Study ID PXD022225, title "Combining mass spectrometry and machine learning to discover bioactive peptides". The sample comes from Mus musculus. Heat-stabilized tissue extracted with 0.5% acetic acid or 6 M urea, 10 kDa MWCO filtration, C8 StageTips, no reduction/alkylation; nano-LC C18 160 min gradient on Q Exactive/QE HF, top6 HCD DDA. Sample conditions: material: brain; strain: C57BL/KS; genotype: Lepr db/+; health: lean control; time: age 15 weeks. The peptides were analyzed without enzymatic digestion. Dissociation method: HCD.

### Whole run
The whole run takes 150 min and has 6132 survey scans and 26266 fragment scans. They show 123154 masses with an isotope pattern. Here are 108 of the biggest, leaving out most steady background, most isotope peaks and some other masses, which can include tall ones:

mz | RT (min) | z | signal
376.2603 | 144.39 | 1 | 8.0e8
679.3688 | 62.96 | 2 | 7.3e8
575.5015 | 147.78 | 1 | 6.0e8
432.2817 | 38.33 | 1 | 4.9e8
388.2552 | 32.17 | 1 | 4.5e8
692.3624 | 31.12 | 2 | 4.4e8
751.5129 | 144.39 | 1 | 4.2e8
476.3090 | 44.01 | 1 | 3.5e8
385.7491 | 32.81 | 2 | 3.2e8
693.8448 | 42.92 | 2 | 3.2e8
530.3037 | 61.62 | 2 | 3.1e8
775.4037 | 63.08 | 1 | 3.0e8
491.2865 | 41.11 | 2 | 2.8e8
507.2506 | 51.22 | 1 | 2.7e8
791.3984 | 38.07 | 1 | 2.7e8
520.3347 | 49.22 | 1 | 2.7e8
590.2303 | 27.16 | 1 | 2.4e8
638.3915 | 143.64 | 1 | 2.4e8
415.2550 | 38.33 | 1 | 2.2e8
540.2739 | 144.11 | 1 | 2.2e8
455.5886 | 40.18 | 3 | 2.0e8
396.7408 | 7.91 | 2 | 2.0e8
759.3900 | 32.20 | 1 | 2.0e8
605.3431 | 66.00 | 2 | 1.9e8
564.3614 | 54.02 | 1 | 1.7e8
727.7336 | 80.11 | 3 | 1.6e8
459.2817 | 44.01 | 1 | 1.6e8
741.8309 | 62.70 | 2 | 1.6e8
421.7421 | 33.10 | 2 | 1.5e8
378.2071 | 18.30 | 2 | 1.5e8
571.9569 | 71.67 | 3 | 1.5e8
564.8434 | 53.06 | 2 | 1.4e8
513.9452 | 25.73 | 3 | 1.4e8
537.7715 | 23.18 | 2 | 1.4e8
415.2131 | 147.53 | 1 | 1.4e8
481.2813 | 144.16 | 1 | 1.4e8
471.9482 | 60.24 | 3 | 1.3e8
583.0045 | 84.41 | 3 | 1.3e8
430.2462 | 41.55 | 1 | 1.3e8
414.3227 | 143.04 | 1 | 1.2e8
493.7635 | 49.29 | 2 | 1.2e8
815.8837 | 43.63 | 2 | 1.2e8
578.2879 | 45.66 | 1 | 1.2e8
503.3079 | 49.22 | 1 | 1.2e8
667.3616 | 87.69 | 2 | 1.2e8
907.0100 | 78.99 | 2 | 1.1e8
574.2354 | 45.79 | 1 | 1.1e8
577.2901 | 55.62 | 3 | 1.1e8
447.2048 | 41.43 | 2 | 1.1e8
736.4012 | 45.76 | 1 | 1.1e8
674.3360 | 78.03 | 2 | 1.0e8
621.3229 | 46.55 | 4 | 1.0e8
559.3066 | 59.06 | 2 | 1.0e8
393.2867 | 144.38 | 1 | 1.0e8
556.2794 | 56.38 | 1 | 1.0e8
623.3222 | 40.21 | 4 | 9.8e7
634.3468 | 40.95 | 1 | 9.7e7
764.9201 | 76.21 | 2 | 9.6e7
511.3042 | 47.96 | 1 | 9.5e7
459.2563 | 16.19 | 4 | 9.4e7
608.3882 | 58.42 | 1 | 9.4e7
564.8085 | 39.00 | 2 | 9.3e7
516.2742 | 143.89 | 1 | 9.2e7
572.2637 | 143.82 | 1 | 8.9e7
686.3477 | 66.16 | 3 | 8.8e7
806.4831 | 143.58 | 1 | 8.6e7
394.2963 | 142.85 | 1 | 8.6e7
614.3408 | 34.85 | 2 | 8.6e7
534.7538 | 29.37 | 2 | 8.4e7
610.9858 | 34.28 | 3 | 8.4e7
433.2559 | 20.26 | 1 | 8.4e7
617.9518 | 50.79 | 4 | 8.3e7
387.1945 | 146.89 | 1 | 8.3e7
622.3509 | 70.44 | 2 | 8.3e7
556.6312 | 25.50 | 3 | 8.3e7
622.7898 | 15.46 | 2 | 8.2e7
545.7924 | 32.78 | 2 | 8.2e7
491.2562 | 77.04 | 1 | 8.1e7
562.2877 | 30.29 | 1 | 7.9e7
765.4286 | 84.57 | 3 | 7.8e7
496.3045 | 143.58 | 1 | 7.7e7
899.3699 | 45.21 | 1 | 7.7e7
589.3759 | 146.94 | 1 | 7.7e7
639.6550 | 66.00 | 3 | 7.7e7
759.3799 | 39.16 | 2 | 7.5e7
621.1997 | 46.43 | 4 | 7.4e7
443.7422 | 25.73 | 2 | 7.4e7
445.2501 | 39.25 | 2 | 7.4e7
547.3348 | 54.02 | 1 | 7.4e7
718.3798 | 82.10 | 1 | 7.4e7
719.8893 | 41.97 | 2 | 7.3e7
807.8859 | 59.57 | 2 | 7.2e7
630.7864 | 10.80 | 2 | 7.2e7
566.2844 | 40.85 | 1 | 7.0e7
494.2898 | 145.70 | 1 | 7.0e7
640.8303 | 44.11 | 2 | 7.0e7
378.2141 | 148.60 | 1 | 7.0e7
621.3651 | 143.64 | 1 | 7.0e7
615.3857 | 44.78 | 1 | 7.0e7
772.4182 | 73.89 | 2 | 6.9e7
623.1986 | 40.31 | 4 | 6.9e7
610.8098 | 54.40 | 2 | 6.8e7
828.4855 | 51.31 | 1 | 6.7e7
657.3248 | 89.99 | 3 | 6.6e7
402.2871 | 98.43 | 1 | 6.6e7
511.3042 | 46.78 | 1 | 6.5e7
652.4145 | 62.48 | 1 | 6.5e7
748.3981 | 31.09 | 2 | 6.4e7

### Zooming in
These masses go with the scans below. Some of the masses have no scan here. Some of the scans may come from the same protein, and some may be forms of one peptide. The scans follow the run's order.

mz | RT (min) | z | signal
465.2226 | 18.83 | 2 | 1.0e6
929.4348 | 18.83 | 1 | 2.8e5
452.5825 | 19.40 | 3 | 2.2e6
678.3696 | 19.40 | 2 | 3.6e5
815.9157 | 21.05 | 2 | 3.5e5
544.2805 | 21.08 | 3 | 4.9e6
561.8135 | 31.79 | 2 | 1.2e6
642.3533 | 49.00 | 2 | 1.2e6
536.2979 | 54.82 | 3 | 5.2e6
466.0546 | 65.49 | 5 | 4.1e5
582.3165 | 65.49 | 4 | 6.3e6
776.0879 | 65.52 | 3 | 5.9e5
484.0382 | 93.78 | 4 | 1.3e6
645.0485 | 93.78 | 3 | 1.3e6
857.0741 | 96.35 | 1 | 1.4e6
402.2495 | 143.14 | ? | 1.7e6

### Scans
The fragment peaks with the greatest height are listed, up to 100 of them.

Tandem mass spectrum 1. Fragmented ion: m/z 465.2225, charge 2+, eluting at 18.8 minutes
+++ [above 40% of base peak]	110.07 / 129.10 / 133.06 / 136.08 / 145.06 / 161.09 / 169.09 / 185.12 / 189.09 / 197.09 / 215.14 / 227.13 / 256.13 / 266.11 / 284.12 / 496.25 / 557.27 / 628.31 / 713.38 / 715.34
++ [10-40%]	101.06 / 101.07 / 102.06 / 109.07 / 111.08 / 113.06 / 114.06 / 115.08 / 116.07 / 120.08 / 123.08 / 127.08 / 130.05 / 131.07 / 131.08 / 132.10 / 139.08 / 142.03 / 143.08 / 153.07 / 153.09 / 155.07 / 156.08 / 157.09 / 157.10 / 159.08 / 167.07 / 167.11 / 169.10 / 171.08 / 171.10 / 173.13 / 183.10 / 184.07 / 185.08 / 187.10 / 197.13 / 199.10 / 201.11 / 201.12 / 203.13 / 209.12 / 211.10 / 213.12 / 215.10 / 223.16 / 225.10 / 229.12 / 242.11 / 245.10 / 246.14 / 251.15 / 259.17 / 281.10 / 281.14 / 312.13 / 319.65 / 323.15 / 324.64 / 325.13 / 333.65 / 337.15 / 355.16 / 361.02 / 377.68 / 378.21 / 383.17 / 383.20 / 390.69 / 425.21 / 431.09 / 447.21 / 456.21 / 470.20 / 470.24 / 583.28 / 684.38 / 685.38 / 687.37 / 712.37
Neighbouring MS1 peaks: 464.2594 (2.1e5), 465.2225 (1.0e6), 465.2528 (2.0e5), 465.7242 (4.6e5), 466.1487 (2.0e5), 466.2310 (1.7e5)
Annotation: 110.07 is immonium H | 114.06 is b1 | 133.06 is y1 | 197.09 is b2-18 | 215.10 is b2 | 229.12 is y2-17 | 246.14 is y2 | 284.12 is b3-18 | 312.13 is internal SSH | 333.65 is b7-18^2+ | 355.16 is b4-18 | 383.17 is internal ASSH | 383.20 is y3 | 425.21 is internal SSHL | 456.21 is precursor-18^2+ | 470.24 is y4 | 557.27 is y5 | 628.31 is y6 | 715.34 is y7
Candidate sequences:
- [+42.0106]-ATSASSHLN - 99%

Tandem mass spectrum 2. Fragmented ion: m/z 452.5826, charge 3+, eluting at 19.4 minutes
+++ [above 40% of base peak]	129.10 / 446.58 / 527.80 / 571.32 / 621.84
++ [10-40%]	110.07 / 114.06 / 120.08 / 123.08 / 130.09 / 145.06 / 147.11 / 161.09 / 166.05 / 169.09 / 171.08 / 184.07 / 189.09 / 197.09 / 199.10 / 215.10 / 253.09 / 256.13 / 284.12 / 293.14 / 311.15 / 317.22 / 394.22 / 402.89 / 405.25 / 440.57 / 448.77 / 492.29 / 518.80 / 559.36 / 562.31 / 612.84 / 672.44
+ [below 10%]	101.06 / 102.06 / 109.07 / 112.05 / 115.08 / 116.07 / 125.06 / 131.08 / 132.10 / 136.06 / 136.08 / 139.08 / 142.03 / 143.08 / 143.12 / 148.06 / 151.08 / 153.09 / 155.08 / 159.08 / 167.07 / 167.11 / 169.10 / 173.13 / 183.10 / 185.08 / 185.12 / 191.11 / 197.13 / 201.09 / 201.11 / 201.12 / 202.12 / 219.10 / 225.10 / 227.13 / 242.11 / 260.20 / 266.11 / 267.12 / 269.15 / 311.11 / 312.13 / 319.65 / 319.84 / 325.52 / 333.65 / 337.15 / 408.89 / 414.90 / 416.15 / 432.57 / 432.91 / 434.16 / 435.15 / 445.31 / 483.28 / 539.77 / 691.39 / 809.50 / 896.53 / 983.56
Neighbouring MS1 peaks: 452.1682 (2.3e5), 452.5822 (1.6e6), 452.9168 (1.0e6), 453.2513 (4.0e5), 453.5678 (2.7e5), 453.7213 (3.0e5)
Against scan 1, this peptide measures about 426.30 Da heavier. Recurring here: scan 1's b1 and b2. Shifted by that mass: that scan's y1 to 559.36 (y5 here), y2 to 672.44 (y6 here), y3 to 809.50 (y7 here), y4 to 896.53 (y8 here), y5 to 983.56 (y9 here).
Annotation: 110.07 is immonium H | 114.06 is b1 | 129.10 is y1-18 | 130.09 is y1-17 | 131.08 is internal SA-28 | 147.11 is y1 | 159.08 is internal SA | 161.09 is internal TS-28 | 171.08 is internal TS-18 | 189.09 is internal TS | 197.09 is b2-18 | 215.10 is b2 | 225.10 is internal SH | 260.20 is y2 | 284.12 is b3-18 | 312.13 is internal SSH | 317.22 is y3 | 333.65 is b7-18^2+ | 405.25 is y7^2+ | 414.90 is y12^3+ | 445.31 is y4 | 446.58 is precursor-18^3+ | 448.77 is y8^2+ | 483.28 is y9-18^2+ | 492.29 is y9^2+ | 518.80 is y10-18^2+ | 527.80 is y10^2+ | 539.77 is b11-18^2+ | 559.36 is y5 | 562.31 is y11-18^2+ | 571.32 is y11^2+ | 612.84 is y12-18^2+ | 621.84 is y12^2+ | 672.44 is y6 | 809.50 is y7 | 896.53 is y8 | 983.56 is y9
Candidate sequences:
- [+42.0106]-ATSASSHLNKGIK - 99%

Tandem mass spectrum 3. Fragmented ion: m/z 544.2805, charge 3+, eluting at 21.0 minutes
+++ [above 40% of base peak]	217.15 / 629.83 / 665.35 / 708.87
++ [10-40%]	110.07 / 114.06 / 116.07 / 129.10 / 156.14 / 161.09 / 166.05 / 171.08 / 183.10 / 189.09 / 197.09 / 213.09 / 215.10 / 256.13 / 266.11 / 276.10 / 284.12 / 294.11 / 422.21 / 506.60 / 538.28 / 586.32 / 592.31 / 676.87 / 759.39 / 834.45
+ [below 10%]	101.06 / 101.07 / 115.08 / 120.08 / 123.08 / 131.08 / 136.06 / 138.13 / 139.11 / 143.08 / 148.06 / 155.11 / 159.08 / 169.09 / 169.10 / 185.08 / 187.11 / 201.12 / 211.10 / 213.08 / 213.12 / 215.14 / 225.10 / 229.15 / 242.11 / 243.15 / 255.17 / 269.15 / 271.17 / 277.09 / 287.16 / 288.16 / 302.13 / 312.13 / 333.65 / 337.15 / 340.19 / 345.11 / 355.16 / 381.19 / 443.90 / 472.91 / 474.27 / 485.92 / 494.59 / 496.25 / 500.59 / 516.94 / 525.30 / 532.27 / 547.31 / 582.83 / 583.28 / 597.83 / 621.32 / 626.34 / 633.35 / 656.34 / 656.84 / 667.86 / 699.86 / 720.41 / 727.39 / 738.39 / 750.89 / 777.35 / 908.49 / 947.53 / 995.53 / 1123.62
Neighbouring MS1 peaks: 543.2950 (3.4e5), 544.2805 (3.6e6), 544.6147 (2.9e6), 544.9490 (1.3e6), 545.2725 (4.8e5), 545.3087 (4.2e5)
Against scan 2, this peptide measures about 275.09 Da heavier. Shared peaks include that scan's b1 and b2. Shifted by that mass: scan 2's y1 to 422.21 (y3 here), y3 to 592.31 (y5 here), y4 to 720.41 (y6 here), y5 to 834.45 (y7 here), y6 to 947.53 (y8 here).
Annotation: 101.07 is immonium Q | 110.07 is immonium H | 114.06 is b1 | 131.08 is internal SA-28 | 159.08 is internal SA | 161.09 is internal TS-28 | 166.05 is y1 | 171.08 is internal TS-18 | 187.11 is a2 | 189.09 is internal TS | 197.09 is b2-18 | 215.10 is b2 | 225.10 is internal SH | 243.15 is internal NK | 276.10 is y2-18 | 277.09 is y2-17 | 284.12 is b3-18 | 294.11 is y2 | 302.13 is b3 | 312.13 is internal SSH | 333.65 is b7-18^2+ | 355.16 is b4-18 | 422.21 is y3 | 443.90 is y12^3+ | 472.91 is y13^3+ | 474.27 is y8^2+ | 506.60 is y14^3+ | 538.28 is precursor-18^3+ | 586.32 is y10^2+ | 592.31 is y5 | 597.83 is y11-64^2+ | 621.32 is y11-17^2+ | 629.83 is y11^2+ | 633.35 is y12-64^2+ | 656.34 is y12-18^2+ | 656.84 is y12-17^2+ | 665.35 is y12^2+ | 676.87 is y13-64^2+ | 699.86 is y13-18^2+ | 708.87 is y13^2+ | 720.41 is y6 | 727.39 is y14-64^2+ | 759.39 is y14^2+ | 834.45 is y7 | 947.53 is y8
Candidate sequences:
- [+42.0106]-ATSASSHLNKGIKQM[+15.9949] - 99%

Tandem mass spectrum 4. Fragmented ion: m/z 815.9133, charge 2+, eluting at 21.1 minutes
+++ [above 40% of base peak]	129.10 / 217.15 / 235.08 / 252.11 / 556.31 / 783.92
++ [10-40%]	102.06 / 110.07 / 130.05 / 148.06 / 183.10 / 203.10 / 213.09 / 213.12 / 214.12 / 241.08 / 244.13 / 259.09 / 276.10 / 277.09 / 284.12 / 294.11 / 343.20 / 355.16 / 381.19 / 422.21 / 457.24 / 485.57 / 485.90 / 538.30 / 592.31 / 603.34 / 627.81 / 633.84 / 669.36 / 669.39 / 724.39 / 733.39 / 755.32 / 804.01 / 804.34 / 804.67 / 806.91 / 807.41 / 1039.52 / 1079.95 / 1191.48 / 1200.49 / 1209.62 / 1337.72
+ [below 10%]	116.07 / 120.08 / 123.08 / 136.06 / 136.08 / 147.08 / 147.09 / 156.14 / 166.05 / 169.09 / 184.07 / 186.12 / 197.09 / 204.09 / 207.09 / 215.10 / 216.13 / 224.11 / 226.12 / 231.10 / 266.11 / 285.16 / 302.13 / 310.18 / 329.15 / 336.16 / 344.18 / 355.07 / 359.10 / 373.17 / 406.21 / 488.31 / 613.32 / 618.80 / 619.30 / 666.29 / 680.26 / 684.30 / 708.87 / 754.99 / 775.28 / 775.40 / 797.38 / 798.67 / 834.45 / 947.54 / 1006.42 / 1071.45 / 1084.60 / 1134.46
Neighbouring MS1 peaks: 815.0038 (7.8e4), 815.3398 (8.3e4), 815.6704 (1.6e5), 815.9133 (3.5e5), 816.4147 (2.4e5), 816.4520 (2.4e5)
Same neutral mass as scan 3, in a different charge state and at about the same time. Shared peaks include that scan's b3, y1, y2, y3, y5, y7, y8 and y13^2+.
Annotation: 102.06 is y1-64 | 110.07 is immonium H | 166.05 is y1 | 197.09 is b2-18 | 215.10 is b2 | 276.10 is y2-18 | 277.09 is y2-17 | 284.12 is b3-18 | 294.11 is y2 | 302.13 is b3 | 355.16 is b4-18 | 373.17 is b4 | 422.21 is y3 | 592.31 is y5 | 666.29 is b7-18 | 669.36 is b13^2+ | 684.30 is b7 | 708.87 is y13^2+ | 724.39 is b14-18^2+ | 733.39 is b14^2+ | 783.92 is precursor-64^2+ | 797.38 is b8 | 806.91 is precursor-18^2+ | 807.41 is precursor-17^2+ | 834.45 is y7 | 947.54 is y8 | 1039.52 is b10 | 1084.60 is y9 | 1209.62 is b12 | 1337.72 is b13
Candidate sequences:
- [+42.0106]-ATSASSHLNKGIKQM[+15.9949] - 90%

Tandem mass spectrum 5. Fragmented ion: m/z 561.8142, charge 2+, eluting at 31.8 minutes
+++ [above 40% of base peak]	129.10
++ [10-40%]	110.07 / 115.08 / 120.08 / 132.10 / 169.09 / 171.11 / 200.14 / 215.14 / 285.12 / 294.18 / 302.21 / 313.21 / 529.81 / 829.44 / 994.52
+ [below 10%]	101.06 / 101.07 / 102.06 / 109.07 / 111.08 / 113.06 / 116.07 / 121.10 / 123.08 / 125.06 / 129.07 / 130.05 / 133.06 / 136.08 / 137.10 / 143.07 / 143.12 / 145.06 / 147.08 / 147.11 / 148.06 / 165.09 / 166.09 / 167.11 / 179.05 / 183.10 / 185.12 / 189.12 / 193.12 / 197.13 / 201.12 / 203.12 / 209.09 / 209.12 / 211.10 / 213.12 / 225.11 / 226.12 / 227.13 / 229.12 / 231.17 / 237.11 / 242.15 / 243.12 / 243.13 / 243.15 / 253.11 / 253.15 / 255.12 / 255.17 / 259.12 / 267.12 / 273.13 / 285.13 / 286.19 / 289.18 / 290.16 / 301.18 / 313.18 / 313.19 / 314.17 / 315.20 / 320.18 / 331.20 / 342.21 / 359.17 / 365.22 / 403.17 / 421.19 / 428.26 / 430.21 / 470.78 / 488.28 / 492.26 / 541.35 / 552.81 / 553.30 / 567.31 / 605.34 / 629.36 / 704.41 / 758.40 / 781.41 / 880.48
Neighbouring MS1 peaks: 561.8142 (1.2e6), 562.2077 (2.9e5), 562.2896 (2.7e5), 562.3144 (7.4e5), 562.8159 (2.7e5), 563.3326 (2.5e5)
Annotation: 102.06 is immonium E | 120.08 is immonium F | 166.09 is y1 | 226.12 is b2-17 | 243.15 is b2 | 294.18 is y2 | 342.21 is b3 | 365.22 is y3 | 552.81 is precursor-18^2+ | 553.30 is precursor-17^2+ | 629.36 is b6 | 758.40 is b7 | 781.41 is y7 | 829.44 is b8 | 880.48 is y8 | 994.52 is y9
Candidate sequences:
- KNVSSLEAKF - 99%

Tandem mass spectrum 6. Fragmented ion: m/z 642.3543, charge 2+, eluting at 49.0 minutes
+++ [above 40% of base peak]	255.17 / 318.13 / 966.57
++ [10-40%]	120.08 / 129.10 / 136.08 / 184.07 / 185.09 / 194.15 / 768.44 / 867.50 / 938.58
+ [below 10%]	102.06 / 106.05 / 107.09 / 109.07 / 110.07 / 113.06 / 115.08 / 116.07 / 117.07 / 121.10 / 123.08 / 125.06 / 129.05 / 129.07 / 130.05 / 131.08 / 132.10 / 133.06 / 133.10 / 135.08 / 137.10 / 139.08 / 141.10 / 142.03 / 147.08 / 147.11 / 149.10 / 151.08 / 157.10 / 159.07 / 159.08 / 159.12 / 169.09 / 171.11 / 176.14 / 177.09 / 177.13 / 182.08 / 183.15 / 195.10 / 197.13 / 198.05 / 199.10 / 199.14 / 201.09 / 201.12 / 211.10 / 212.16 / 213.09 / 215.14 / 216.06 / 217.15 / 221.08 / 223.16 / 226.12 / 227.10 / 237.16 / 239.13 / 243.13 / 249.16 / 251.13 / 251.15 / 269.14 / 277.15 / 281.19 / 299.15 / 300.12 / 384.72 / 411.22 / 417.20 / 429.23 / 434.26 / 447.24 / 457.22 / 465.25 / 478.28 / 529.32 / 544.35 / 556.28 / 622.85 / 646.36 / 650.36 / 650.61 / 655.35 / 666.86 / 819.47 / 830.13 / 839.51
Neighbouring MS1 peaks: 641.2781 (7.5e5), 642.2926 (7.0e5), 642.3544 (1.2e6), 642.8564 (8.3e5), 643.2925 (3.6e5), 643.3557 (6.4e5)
Annotation: 221.08 is y2 | 300.12 is y3-18 | 318.13 is y3 | 384.72 is b7^2+ | 417.20 is y4 | 434.26 is b8^2+ | 457.22 is b4 | 556.28 is b5 | 655.35 is b6 | 768.44 is b7 | 839.51 is a8 | 867.50 is b8 | 938.58 is a9 | 966.57 is b9
Candidate sequences:
- QRGDVVLVVPSD - 95%
- RQGDVVLVVPSD - 5%

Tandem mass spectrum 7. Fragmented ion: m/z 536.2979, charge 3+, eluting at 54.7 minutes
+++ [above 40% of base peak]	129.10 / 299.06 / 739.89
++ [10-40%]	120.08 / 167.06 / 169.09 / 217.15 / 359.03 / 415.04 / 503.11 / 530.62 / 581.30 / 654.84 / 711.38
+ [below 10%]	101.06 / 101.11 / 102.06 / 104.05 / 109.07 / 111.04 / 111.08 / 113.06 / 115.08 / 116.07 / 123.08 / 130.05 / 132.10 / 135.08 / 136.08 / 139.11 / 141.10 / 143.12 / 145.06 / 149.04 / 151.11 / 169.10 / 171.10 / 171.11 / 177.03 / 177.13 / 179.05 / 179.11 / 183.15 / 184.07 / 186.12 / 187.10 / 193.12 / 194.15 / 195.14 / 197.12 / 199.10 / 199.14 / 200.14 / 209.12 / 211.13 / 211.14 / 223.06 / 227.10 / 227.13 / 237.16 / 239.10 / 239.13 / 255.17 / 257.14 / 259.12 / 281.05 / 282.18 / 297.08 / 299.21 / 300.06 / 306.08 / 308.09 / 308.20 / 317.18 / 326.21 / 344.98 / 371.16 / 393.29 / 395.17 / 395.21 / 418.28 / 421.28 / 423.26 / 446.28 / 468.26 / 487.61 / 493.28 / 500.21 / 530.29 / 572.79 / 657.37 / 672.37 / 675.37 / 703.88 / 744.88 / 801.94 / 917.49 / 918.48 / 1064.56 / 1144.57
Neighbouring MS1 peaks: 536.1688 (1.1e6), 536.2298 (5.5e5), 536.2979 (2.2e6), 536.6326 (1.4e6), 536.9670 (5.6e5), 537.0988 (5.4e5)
Annotation: 101.11 is a1 | 102.06 is immonium E | 120.08 is immonium F | 130.05 is y1-18 | 141.10 is b3-18^2+ | 169.10 is b2-17 | 186.12 is b2 | 282.18 is b3-17 | 299.21 is b3 | 418.28 is a4 | 446.28 is b4 | 468.26 is y7^2+ | 530.29 is precursor-18^3+ | 530.62 is precursor-17^3+ | 572.79 is y9-17^2+ | 581.30 is y9^2+ | 654.84 is y10^2+ | 657.37 is y5-17 | 672.37 is b6 | 711.38 is y11^2+ | 739.89 is y12^2+ | 917.49 is y7-18 | 918.48 is y7-17 | 1064.56 is y8 | 1144.57 is y9-17
Candidate sequences:
- KGLFPENFTRRLE - 99%

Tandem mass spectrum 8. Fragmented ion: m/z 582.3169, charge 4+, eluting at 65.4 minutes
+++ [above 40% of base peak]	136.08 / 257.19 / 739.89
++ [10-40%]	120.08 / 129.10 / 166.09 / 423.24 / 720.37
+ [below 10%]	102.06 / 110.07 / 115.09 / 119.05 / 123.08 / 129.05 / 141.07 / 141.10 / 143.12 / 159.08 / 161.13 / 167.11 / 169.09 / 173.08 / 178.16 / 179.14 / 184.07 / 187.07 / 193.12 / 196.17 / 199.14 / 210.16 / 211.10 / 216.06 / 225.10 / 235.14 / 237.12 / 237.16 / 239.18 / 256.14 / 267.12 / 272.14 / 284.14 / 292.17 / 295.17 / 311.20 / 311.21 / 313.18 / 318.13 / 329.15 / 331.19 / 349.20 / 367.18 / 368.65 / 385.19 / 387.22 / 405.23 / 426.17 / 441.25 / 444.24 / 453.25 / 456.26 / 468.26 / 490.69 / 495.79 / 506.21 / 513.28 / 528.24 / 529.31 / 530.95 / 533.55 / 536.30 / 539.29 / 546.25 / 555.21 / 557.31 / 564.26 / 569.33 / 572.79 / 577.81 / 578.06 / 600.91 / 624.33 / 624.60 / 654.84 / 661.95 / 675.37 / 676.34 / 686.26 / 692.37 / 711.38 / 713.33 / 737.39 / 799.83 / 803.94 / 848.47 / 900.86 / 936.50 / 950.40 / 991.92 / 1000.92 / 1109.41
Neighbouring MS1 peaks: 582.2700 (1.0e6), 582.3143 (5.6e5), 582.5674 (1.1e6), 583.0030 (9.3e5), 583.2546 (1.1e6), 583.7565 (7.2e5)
Against scan 7, this peptide measures about 719.37 Da heavier. Shared peaks include scan 7's y7^2+, y10^2+, y11^2+ and y12^2+.
Annotation: 102.06 is immonium E | 120.08 is immonium F | 136.08 is immonium Y | 272.14 is b2 | 387.22 is internal FTR-18 | 405.23 is internal FTR | 444.24 is b8-18^2+ | 453.25 is b8^2+ | 456.26 is b4 | 468.26 is y7^2+ | 529.31 is a5 | 536.30 is y13^3+ | 539.29 is b5-18 | 557.31 is b5 | 572.79 is y9-17^2+ | 577.81 is precursor-18^4+ | 578.06 is precursor-17^4+ | 624.33 is y15^3+ | 654.84 is y10^2+ | 692.37 is a6 | 711.38 is y11^2+ | 720.37 is b6 | 739.89 is y12^2+ | 803.94 is y13^2+ | 848.47 is b7
Candidate sequences:
- RDLATYKGLFPENFTRRLE - 90%

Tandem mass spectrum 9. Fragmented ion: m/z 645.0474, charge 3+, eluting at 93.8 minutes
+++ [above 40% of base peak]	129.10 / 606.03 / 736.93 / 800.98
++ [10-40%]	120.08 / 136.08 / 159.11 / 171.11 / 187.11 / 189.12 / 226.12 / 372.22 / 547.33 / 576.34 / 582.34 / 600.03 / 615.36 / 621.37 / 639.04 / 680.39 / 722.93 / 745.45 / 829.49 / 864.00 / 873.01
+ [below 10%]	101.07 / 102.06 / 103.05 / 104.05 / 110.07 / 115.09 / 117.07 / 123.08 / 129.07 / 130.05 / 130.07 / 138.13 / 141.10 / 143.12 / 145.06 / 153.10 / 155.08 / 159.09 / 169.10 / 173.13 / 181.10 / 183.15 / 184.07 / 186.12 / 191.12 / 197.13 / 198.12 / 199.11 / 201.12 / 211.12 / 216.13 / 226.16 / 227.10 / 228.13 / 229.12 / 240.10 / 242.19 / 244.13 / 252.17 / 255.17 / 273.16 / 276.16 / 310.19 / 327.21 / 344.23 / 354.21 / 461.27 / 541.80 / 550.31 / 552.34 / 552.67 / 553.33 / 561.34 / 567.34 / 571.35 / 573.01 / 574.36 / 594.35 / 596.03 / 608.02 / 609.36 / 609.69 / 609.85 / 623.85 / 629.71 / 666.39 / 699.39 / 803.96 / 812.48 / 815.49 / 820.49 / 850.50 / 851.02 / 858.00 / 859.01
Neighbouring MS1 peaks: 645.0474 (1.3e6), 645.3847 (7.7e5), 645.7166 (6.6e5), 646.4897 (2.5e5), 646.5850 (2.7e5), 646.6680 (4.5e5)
Annotation: 104.05 is immonium M | 120.08 is immonium F | 143.12 is a2 | 153.10 is b2-18 | 159.09 is immonium W | 171.11 is b2 | 189.12 is y2 | 226.12 is internal GSV-18 | 244.13 is internal GSV | 273.16 is internal KGS | 276.16 is y3 | 310.19 is b3-17 | 327.21 is b3 | 372.22 is internal KGSV | 461.27 is y5 | 541.80 is b9-17^2+ | 550.31 is b9^2+ | 574.36 is y6 | 594.35 is b5-18 | 609.36 is y11-17^2+ | 623.85 is b10^2+ | 639.04 is precursor-18^3+ | 680.39 is b11^2+ | 699.39 is b6 | 736.93 is b12^2+ | 800.98 is b13^2+ | 803.96 is y14^2+ | 812.48 is b7 | 820.49 is b14-18^2+ | 829.49 is b14^2+ | 864.00 is b15-18^2+ | 873.01 is b15^2+
Candidate sequences:
- VARVWSLMRFLIKGSVA - 99%

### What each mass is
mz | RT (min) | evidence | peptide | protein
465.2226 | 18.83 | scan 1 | [+42.0106]-ATSASSHLN | Glul
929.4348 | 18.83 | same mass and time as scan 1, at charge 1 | [+42.0106]-ATSASSHLN | Glul
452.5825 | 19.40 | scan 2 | [+42.0106]-ATSASSHLNKGIK | Glul
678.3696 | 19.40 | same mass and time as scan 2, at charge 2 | [+42.0106]-ATSASSHLNKGIK | Glul
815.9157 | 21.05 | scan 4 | [+42.0106]-ATSASSHLNKGIKQM[+15.9949] | Glul
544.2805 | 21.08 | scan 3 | [+42.0106]-ATSASSHLNKGIKQM[+15.9949] | Glul
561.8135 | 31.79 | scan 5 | KNVSSLEAKF | Amph
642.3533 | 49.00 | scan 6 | QRGDVVLVVPSD | Amph
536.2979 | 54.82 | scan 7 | KGLFPENFTRRLE | Amph
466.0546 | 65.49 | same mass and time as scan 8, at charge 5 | RDLATYKGLFPENFTRRLE | Amph
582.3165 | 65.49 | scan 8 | RDLATYKGLFPENFTRRLE | Amph
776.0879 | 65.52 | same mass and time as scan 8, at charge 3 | RDLATYKGLFPENFTRRLE | Amph
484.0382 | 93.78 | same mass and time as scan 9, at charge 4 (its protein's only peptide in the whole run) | VARVWSLMRFLIKGSVA | Micos13 (rests on one peptide)
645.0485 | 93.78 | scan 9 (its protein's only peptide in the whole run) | VARVWSLMRFLIKGSVA | Micos13 (rests on one peptide)
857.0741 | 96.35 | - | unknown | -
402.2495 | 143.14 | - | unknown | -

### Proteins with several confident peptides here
- Scans 1, 2, 3 and 4: 3 peptides of Glutamine synthetase (Glul, P15105). These scans cover residues 2-16 of its 373 residues.
- Scans 5, 6, 7 and 8: 4 peptides of Amphiphysin (Amph, Q7TQF7). These scans cover residues 207-216, 635-646 and 668-686 of its 686 residues.